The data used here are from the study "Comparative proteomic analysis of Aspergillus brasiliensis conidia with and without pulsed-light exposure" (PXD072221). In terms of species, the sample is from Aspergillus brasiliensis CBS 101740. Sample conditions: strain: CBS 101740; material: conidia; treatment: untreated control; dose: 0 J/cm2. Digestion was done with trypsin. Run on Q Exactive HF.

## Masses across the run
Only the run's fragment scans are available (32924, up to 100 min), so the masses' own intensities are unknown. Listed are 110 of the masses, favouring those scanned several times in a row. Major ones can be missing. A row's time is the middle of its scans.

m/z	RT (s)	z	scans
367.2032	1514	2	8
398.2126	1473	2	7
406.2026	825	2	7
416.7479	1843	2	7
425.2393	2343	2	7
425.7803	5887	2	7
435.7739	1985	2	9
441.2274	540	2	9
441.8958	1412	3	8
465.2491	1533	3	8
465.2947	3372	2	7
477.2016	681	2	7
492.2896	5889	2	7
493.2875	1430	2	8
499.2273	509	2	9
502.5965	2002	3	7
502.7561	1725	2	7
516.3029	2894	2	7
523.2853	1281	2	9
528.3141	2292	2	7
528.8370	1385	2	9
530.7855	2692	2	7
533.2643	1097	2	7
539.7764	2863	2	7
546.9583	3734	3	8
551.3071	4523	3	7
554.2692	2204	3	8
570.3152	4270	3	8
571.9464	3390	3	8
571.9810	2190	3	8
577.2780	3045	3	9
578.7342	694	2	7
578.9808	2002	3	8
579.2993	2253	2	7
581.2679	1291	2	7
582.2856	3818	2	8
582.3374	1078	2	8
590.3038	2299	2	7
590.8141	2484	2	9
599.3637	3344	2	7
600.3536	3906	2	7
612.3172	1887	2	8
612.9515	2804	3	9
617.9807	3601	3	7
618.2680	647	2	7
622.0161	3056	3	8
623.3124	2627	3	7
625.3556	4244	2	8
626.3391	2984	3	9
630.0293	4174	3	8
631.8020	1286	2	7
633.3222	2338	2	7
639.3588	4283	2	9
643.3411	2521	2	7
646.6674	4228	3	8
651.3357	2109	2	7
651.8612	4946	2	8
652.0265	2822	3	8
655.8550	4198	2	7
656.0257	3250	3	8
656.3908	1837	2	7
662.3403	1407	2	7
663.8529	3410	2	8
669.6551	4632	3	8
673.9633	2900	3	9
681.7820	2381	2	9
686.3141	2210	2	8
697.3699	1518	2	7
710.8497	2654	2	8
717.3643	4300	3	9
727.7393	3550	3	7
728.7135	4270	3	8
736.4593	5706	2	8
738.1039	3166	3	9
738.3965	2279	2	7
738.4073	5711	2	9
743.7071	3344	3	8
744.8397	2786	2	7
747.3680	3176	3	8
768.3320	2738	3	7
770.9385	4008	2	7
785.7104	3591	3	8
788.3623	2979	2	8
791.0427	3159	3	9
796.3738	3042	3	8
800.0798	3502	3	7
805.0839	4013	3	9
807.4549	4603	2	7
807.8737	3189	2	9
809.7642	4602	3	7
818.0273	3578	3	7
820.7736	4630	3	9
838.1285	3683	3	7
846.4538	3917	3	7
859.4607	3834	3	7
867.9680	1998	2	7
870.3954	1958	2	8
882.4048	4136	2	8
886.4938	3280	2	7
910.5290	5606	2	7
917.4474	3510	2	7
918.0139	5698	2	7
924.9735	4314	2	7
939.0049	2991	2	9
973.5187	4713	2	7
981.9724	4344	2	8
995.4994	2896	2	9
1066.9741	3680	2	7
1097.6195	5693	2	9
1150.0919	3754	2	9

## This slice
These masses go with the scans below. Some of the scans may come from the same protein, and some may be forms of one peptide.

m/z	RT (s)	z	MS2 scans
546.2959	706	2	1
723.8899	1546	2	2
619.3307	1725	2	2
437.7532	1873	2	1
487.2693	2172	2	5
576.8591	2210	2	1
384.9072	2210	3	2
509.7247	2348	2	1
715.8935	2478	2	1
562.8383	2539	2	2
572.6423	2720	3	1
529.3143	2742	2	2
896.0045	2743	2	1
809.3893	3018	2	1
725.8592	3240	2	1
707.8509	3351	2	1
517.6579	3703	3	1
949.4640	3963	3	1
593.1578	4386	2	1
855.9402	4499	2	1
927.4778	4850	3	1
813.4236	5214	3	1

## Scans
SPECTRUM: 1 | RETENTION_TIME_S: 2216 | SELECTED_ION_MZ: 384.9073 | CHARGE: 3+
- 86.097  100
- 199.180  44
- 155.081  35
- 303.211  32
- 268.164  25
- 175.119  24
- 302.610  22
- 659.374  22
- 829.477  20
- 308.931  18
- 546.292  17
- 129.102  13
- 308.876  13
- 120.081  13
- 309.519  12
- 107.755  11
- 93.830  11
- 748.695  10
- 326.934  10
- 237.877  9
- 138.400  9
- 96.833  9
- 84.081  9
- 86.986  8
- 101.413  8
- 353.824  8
Rank 1: ILPGILAGDKR (high)
Source protein: Cytochrome b5 heme-binding domain-containing protein (ASPBRDRAFT_126574, A0A1L9UHI3)
Assigned peaks:
- y1+ +R, 175.119
- y2+ +K, 303.211
- y5+ +AGD, 546.292
- y6+ +L, 659.374
- y8+ +GI, 829.477
- a2+, 199.180
- int. PG, 155.081
- int. LPG, 268.164
- immonium L/I, 86.097

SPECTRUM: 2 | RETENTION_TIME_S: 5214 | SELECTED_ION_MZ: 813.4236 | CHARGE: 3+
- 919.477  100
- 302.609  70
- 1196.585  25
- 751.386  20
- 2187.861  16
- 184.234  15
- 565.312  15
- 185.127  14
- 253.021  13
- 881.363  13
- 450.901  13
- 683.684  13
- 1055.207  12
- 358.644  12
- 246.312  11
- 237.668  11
Rank 1: LAAC(+57.02)LLDSLATLNYPAWGYGLR (low)
Source protein: Alpha-1,4 glucan phosphorylase (ASPBRDRAFT_671154, A0A1L9UPZ3), if the peptide is right
Assigned peaks:
- y5+, 565.312
- y6+ +W, 751.386
- y8+ +PA, 919.477
- y10+ +NY, 1196.585
- b2+ +LA, 185.127

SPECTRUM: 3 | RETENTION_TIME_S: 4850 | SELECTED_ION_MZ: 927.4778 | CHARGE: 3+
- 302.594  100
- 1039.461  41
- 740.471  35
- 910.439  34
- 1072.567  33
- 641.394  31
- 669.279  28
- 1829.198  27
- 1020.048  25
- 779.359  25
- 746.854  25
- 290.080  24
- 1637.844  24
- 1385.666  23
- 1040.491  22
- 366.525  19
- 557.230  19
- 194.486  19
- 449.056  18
Rank 1: THESDVIQEIATADVVTC(+57.02)AVGPNILK (low)
Source protein: Mannitol-1-phosphate 5-dehydrogenase (ASPBRDRAFT_117349, A0A1L9UX80), if the peptide is right
Assigned peaks:
- y6+, 641.394
- y7+ +V, 740.471
- y10+ +TC(+57.02)A, 1072.567
- b6+, 669.279
- b8+ +IQ, 910.439
- b9+ +E, 1039.461
- b14-H2O++, 746.854

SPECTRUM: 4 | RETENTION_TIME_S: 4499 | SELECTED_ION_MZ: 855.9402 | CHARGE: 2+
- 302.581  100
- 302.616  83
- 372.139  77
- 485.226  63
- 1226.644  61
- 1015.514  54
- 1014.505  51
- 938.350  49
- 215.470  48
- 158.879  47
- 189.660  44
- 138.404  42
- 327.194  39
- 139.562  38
Rank 1: (+42.01)-AEEIVIDKSTFFNR (low)
Source protein: FACT complex subunit (ASPBRDRAFT_195684, A0A1L9UN96), if the peptide is right
Assigned peaks:
- y8+, 1014.505
- y10+ +VI, 1226.644
- b3+ +(+42.01)-AEE, 372.139
- b4+ +I, 485.226
- y8+ M+1, 1015.514

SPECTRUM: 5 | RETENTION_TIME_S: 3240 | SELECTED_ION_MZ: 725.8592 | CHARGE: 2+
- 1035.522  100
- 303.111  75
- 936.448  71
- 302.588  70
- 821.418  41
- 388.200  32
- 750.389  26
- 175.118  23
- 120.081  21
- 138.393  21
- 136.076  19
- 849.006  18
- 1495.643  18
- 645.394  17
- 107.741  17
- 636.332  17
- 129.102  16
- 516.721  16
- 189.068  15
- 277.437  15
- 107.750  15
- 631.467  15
Rank 1: MGNIVDANGTVFGR (high)
Source protein: DUF6987 domain-containing protein (ASPBRDRAFT_130294, A0A1L9UDQ2)
Assigned peaks:
- y1+ +R, 175.118
- y7+, 750.389
- y8+ +A, 821.418
- y9+ +D, 936.448
- y10+ +V, 1035.522
- b2+ +MG, 189.068
- b3+ +N, 303.111
- immonium F, 120.081

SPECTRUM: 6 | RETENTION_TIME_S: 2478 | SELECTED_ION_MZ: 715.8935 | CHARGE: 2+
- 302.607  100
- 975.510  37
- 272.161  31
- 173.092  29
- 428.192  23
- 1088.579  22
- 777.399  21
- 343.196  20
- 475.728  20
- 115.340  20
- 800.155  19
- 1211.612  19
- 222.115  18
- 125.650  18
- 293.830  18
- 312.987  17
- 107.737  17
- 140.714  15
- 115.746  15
Rank 1: TAVALDAMLNQKR (fairly high)
Source protein: ATP synthase subunit alpha (ASPBRDRAFT_43049, A0A1L9UJ47)
Assigned peaks:
- y8+, 975.510
- y9+ +L, 1088.579
- b2+ +TA, 173.092
- b3+ +V, 272.161
- b4+ +A, 343.196

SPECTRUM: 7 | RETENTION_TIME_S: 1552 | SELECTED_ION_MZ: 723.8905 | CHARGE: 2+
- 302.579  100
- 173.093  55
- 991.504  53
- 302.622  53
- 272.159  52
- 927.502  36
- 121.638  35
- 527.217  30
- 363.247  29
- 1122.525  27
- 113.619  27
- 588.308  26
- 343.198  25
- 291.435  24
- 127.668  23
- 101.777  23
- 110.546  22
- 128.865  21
Against scan 6, this peptide measures about 15.99 Da heavier. Recurring here: that scan's b2+, b3+ and b4+. Moved by the same mass: that scan's y8+ to 991.504.
Rank 1: TAVALDAM(+15.99)LNQKR (fairly high)
Source protein: ATP synthase subunit alpha (ASPBRDRAFT_43049, A0A1L9UJ47)
Assigned peaks:
- y8+, 991.504
- y10++ +AL, 588.308
- b2+ +TA, 173.093
- b3+ +V, 272.159
- b4+ +A, 343.198
- y8-CH4SO+, 927.502

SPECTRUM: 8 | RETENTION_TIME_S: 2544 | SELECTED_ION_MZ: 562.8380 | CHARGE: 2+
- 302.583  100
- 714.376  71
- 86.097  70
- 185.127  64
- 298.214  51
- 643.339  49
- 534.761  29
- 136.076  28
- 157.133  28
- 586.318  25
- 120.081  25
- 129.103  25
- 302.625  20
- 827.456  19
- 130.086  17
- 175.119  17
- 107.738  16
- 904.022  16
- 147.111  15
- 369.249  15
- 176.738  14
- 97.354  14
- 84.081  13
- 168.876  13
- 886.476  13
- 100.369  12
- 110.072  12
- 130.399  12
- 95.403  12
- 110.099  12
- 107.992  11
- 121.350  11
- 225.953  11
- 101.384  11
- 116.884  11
Rank 1: ALLIAGPPSTGK (high)
Source protein: RuvB-like helicase (ASPBRDRAFT_193598, A0A1L9UTQ0)
Assigned peaks:
- y1+ +K, 147.111
- y6+, 586.318
- y7+ +G, 643.339
- y8+ +A, 714.376
- y9+ +I, 827.456
- b2+ +AL, 185.127
- b3+ +L, 298.214
- y1-H2O+, 129.103
- y1-NH3+, 130.086
- a2+, 157.133
- immonium K-NH3, 84.081
- immonium L/I, 86.097

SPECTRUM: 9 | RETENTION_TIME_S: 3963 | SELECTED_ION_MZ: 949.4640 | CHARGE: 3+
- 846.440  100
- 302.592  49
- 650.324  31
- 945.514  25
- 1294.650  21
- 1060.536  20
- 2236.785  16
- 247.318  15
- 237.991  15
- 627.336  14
Rank 1: TIHSWQDGETVQAVAYDVPVPGYGTR (low)
Source protein: Alpha-1,4 glucan phosphorylase (ASPBRDRAFT_671154, A0A1L9UPZ3), if the peptide is right
Assigned peaks:
- y6+, 650.324
- y8+ +PV, 846.440
- y9+ +V, 945.514
- y10+ +D, 1060.536
- y12+ +AY, 1294.650

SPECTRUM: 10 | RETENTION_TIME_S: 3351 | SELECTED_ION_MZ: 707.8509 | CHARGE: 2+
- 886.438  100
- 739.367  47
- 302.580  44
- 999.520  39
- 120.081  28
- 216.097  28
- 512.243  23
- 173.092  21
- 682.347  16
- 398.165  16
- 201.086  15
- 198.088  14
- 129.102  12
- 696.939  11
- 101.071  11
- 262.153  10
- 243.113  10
Rank 1: EASQIFGGLSYSR (high)
Source protein: Cytochrome b5 heme-binding domain-containing protein (ASPBRDRAFT_126574, A0A1L9UHI3)
Assigned peaks:
- y2+ +SR, 262.153
- y4+ +SY, 512.243
- y6+ +GL, 682.347
- y7+ +G, 739.367
- y8+ +F, 886.438
- y9+ +I, 999.520
- b2+ +EA, 201.086
- b4-H2O+, 398.165
- a2+, 173.092
- int. SQ-H2O, 198.088
- int. SQ, 216.097
- immonium Q, 101.071
- immonium F, 120.081

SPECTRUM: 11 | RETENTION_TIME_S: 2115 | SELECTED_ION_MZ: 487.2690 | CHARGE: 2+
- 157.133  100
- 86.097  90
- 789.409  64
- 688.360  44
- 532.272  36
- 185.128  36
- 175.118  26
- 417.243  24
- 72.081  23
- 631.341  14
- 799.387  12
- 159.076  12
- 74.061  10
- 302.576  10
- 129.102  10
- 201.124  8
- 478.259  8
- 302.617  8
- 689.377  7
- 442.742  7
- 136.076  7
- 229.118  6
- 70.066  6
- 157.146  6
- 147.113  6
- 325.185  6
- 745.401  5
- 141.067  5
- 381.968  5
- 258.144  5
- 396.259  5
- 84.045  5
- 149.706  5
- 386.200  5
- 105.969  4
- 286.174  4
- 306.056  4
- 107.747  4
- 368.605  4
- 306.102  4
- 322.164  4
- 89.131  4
Rank 1: ALTGVDLER (high)
Source protein: Uncharacterized protein (ASPBRDRAFT_52813, A0A1L9UTF4)
Assigned peaks:
- y1+ +R, 175.118
- y3+ +LE, 417.243
- y4+ +D, 532.272
- y5+ +V, 631.341
- y6+ +G, 688.360
- y7+ +T, 789.409
- b2+ +AL, 185.128
- b3+ +T, 286.174
- y7-H2O++, 386.200
- y8-H2O++, 442.742
- b4-H2O+, 325.185
- a2+, 157.133
- parent-H2O++, 478.259
- int. TG-H2O, 141.067
- int. TG, 159.076
- int. DL-CO, 201.124
- int. DL, 229.118
- int. TGV, 258.144
- immonium V, 72.081
- immonium T, 74.061
- immonium E-H2O, 84.045
- immonium L/I, 86.097

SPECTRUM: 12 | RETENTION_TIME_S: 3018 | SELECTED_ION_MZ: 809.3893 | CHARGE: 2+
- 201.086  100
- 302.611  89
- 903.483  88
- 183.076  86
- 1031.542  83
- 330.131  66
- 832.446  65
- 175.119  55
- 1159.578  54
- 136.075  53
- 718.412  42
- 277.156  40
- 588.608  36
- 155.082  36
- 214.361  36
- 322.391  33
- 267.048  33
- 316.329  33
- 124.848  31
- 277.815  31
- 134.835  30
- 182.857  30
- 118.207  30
Rank 1: (+42.01)-SAEEQQANTSLLER (high)
Source protein: BSD domain-containing protein (ASPBRDRAFT_278438, A0A1L9UCQ2)
Assigned peaks:
- y1+ +R, 175.119
- y6+, 718.412
- y7+ +N, 832.446
- y8+ +A, 903.483
- y9+ +Q, 1031.542
- b2+ +(+42.01)-SA, 201.086
- b3+ +E, 330.131
- b2-H2O+, 183.076

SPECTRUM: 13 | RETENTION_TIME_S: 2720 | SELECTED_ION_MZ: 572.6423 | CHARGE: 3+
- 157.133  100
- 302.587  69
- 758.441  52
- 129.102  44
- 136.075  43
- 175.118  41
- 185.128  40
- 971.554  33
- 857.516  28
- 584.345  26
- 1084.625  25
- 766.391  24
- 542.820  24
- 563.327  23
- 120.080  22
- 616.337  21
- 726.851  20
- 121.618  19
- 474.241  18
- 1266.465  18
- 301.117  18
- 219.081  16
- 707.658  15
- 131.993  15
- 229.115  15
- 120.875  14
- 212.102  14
Rank 1: ALDNAM(+15.99)LNVGLKDVAR (fairly high)
Source protein: Alpha-1,4 glucan phosphorylase (ASPBRDRAFT_671154, A0A1L9UPZ3)
Assigned peaks:
- y1+ +R, 175.118
- y7+, 758.441
- y8+ +V, 857.516
- y9+ +N, 971.554
- y10+ +L, 1084.625
- y10++, 542.820
- y11++ +M(+15.99), 616.337
- y14++ +DNA, 766.391
- b2+ +AL, 185.128
- y11-CH4SO++, 584.345
- a2+, 157.133
- int. LD, 229.115

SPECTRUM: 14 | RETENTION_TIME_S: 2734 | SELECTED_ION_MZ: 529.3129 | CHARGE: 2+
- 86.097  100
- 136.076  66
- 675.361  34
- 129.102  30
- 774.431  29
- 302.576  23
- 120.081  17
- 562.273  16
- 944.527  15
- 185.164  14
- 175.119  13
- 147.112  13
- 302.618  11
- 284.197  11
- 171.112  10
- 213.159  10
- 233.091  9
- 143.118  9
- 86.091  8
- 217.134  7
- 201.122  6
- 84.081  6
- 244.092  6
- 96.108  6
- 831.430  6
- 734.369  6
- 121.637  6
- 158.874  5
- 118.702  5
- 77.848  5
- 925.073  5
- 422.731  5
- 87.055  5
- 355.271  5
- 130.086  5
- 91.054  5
Rank 1: IGIVIQC(+57.02)VR (high)
Source protein: Cytochrome b5 heme-binding domain-containing protein (ASPBRDRAFT_126574, A0A1L9UHI3)
Assigned peaks:
- y1+ +R, 175.119
- y4+ +QC(+57.02)V, 562.273
- y5+ +I, 675.361
- y6+ +V, 774.431
- y8+ +GI, 944.527
- b2+ +IG, 171.112
- b3+ +I, 284.197
- a2+, 143.118
- int. IV-CO, 185.164
- int. IV, 213.159
- immonium L/I, 86.097

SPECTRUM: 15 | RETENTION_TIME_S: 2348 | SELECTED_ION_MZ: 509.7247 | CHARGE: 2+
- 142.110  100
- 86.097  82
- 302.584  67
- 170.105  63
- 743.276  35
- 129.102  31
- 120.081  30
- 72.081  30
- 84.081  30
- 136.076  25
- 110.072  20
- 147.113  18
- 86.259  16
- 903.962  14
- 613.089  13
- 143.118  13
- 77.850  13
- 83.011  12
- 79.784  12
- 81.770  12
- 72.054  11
Rank 1: unidentified

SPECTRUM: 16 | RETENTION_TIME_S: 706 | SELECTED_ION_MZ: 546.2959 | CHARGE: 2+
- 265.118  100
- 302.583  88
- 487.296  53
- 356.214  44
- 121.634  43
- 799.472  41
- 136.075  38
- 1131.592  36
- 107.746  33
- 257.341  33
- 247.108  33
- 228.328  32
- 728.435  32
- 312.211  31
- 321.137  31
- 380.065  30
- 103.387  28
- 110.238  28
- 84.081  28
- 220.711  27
Rank 1: EYAQISRPK (fairly high)
Source protein: Ribosomal protein L34Ae (ASPBRDRAFT_123977, A0A1L9UM78)
Assigned peaks:
- y4+, 487.296
- y6+ +QI, 728.435
- y7+ +A, 799.472
- y6-NH3++, 356.214
- a2+, 265.118
- immonium K-NH3, 84.081
- immonium Y, 136.075

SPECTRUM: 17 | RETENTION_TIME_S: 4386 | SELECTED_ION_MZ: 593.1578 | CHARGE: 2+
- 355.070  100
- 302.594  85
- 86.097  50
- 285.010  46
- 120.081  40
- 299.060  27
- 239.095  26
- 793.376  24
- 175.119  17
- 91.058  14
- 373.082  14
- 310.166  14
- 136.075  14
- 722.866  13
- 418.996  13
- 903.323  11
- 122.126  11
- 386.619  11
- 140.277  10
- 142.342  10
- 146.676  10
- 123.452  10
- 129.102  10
Rank 1: no reliable match

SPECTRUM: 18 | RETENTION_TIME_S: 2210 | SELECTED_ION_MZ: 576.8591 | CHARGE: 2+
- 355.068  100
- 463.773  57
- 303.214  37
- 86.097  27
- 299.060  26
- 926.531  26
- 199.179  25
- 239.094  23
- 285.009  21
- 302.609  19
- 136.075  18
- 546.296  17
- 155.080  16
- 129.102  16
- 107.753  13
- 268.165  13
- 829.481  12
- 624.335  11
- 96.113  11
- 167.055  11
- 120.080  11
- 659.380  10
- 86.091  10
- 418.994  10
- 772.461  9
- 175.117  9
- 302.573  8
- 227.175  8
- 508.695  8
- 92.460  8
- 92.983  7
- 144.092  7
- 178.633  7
Same neutral mass as scan 1, in a different charge state and at about the same time. The peaks in common include scan 1's y1+, y2+, y5+, y6+ and y8+.
Rank 1: ILPGILAGDKR (high)
Source protein: Cytochrome b5 heme-binding domain-containing protein (ASPBRDRAFT_126574, A0A1L9UHI3)
Assigned peaks:
- y1+ +R, 175.117
- y2+ +K, 303.214
- y5+ +AGD, 546.296
- y6+ +L, 659.380
- y7+ +I, 772.461
- y8+ +G, 829.481
- y9+ +P, 926.531
- y9++, 463.773
- b2+ +IL, 227.175
- a2+, 199.179
- int. LPG, 268.165
- immonium L/I, 86.097

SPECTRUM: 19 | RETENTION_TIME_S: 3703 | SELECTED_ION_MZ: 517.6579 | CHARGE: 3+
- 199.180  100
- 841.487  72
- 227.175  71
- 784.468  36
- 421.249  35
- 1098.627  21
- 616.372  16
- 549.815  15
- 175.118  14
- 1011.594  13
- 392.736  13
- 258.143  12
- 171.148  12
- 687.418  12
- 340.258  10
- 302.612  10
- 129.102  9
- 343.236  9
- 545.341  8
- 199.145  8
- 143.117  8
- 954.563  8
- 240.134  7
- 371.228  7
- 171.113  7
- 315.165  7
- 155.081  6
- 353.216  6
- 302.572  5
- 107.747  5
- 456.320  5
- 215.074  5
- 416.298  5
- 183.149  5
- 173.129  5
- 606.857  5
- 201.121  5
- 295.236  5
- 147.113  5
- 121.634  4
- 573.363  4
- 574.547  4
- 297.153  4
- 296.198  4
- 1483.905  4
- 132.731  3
Rank 1: ILLLSGIGPAAELKR (high)
Source protein: Glucose-methanol-choline oxidoreductase N-terminal domain-containing protein (ASPBRDRAFT_134278, A0A1L9U9G4)
Assigned peaks:
- y1+ +R, 175.118
- y3+ +LK, 416.298
- y4+ +E, 545.341
- y5+ +A, 616.372
- y6+ +A, 687.418
- y7+ +P, 784.468
- y7++, 392.736
- y8+ +G, 841.487
- y8++, 421.249
- y9+ +I, 954.563
- y10+ +G, 1011.594
- y11+ +S, 1098.627
- y11++, 549.815
- b2+ +IL, 227.175
- b3+ +L, 340.258
- a2+, 199.180
- int. GI-CO, 143.117
- int. GP, 155.081
- int. GI, 171.113
- int. LS-CO, 173.129
- int. LS, 201.121
- int. PAA, 240.134
- int. LSG, 258.143
- int. GPAA, 297.153
- int. SGIG, 315.165
- int. ELK-H2O, 353.216
- int. ELK, 371.228

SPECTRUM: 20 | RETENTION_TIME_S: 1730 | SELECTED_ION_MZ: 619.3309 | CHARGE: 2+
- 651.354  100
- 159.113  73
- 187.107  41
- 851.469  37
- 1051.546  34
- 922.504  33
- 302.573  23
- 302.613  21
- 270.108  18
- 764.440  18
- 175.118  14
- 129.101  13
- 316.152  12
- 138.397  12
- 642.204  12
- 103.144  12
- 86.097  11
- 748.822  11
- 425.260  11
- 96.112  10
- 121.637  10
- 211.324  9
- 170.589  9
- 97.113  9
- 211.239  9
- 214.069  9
Rank 1: SVEASIPEHLR (high)
Source protein: Alpha-1,4 glucan phosphorylase (ASPBRDRAFT_671154, A0A1L9UPZ3)
Assigned peaks:
- y1+ +R, 175.118
- y3+ +HL, 425.260
- y5+ +PE, 651.354
- y6+ +I, 764.440
- y7+ +S, 851.469
- y8+ +A, 922.504
- y9+ +E, 1051.546
- b2+ +SV, 187.107
- b3+ +E, 316.152
- a2+, 159.113
- immonium L/I, 86.097

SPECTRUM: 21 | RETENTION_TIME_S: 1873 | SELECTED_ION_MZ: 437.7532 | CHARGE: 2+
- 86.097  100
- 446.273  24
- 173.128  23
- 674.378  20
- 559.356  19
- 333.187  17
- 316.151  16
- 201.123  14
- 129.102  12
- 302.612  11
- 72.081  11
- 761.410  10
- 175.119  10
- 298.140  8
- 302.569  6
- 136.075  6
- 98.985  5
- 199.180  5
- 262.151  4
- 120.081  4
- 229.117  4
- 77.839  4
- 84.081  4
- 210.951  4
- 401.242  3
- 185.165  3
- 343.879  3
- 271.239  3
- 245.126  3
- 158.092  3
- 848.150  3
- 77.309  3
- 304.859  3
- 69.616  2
Rank 1: LSDLIASR (high)
Source protein: Alpha-1,4 glucan phosphorylase (ASPBRDRAFT_671154, A0A1L9UPZ3)
Assigned peaks:
- y1+ +R, 175.119
- y2+ +S, 262.151
- y3+ +A, 333.187
- y4+ +I, 446.273
- y5+ +L, 559.356
- y6+ +D, 674.378
- y7+ +S, 761.410
- b2+ +LS, 201.123
- b3+ +D, 316.151
- y1-NH3+, 158.092
- y2-NH3+, 245.126
- b3-H2O+, 298.140
- a2+, 173.128
- int. DL, 229.117
- immonium L/I, 86.097

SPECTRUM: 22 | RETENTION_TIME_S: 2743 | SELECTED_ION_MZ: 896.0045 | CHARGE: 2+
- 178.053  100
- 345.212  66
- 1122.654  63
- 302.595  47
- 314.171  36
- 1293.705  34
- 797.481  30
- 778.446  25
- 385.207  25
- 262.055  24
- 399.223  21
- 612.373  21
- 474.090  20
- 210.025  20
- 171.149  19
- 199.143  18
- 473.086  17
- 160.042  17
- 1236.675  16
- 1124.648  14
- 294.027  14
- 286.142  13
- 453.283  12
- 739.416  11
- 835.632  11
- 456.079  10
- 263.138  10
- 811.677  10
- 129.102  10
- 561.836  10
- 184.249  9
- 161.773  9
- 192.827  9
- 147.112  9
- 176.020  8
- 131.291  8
Rank 1: VVDALGNPIDGKGPIPTK (high)
Source protein: ATP synthase subunit alpha (ASPBRDRAFT_43049, A0A1L9UJ47)
Assigned peaks:
- y1+ +K, 147.112
- y3+ +PT, 345.212
- y6+ +GPI, 612.373
- y8+ +GK, 797.481
- y11+ +PID, 1122.654
- y11++, 561.836
- y13+ +GN, 1293.705
- y15++ +AL, 739.416
- b2+ +VV, 199.143
- b3+ +D, 314.171
- b4+ +A, 385.207
- b13+, 1236.675
- y1-H2O+, 129.102
- a2+, 171.149
- int. VDAL, 399.223

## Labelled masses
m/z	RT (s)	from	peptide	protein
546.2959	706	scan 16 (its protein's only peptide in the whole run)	EYAQISRPK	Ribosomal protein L34Ae (A0A1L9UM78) (rests on one peptide)
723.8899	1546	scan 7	TAVALDAM(+15.99)LNQKR	ATP synthase subunit alpha (A0A1L9UJ47)
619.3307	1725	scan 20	SVEASIPEHLR	Alpha-1,4 glucan phosphorylase (A0A1L9UPZ3)
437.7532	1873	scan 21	LSDLIASR	Alpha-1,4 glucan phosphorylase (A0A1L9UPZ3)
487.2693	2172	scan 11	ALTGVDLER	Uncharacterized protein (A0A1L9UTF4)
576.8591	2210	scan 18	ILPGILAGDKR	Cytochrome b5 heme-binding domain-containing protein (A0A1L9UHI3)
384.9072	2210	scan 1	ILPGILAGDKR	Cytochrome b5 heme-binding domain-containing protein (A0A1L9UHI3)
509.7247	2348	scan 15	unknown	-
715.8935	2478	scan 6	TAVALDAMLNQKR	ATP synthase subunit alpha (A0A1L9UJ47)
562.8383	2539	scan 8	ALLIAGPPSTGK	RuvB-like helicase (A0A1L9UTQ0)
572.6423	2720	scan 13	ALDNAM(+15.99)LNVGLKDVAR	Alpha-1,4 glucan phosphorylase (A0A1L9UPZ3)
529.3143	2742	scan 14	IGIVIQC(+57.02)VR	Cytochrome b5 heme-binding domain-containing protein (A0A1L9UHI3)
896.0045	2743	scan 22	VVDALGNPIDGKGPIPTK	ATP synthase subunit alpha (A0A1L9UJ47)
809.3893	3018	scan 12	(+42.01)-SAEEQQANTSLLER	BSD domain-containing protein (A0A1L9UCQ2)
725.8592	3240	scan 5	MGNIVDANGTVFGR	DUF6987 domain-containing protein (A0A1L9UDQ2)
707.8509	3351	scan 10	EASQIFGGLSYSR	Cytochrome b5 heme-binding domain-containing protein (A0A1L9UHI3)
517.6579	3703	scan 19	ILLLSGIGPAAELKR	Glucose-methanol-choline oxidoreductase N-terminal domain-containing protein (A0A1L9U9G4)
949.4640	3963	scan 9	TIHSWQDGETVQAVAYDVPVPGYGTR (uncertain)	Alpha-1,4 glucan phosphorylase (A0A1L9UPZ3), if the peptide is right
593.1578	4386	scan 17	unknown	-
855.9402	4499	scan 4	(+42.01)-AEEIVIDKSTFFNR (uncertain)	FACT complex subunit (A0A1L9UN96), if the peptide is right
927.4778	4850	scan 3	THESDVIQEIATADVVTC(+57.02)AVGPNILK (uncertain)	Mannitol-1-phosphate 5-dehydrogenase (A0A1L9UX80), if the peptide is right
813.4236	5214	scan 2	LAAC(+57.02)LLDSLATLNYPAWGYGLR (uncertain)	Alpha-1,4 glucan phosphorylase (A0A1L9UPZ3), if the peptide is right

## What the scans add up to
- Scans 1, 10, 14 and 18: 3 peptides of Cytochrome b5 heme-binding domain-containing protein (ASPBRDRAFT_126574, A0A1L9UHI3). These scans cover residues 258-268, 392-400 and 487-499 of its 545 residues.
- Scans 6, 7 and 22: 2 peptides of ATP synthase subunit alpha (ASPBRDRAFT_43049, A0A1L9UJ47). These scans cover residues 64-81 and 133-145 of its 467 residues.
- Scans 13, 20 and 21: 3 peptides of Alpha-1,4 glucan phosphorylase (ASPBRDRAFT_671154, A0A1L9UPZ3). These scans cover residues 48-58, 142-157 and 545-552 of its 881 residues. Scans 2 and 9 may belong here too.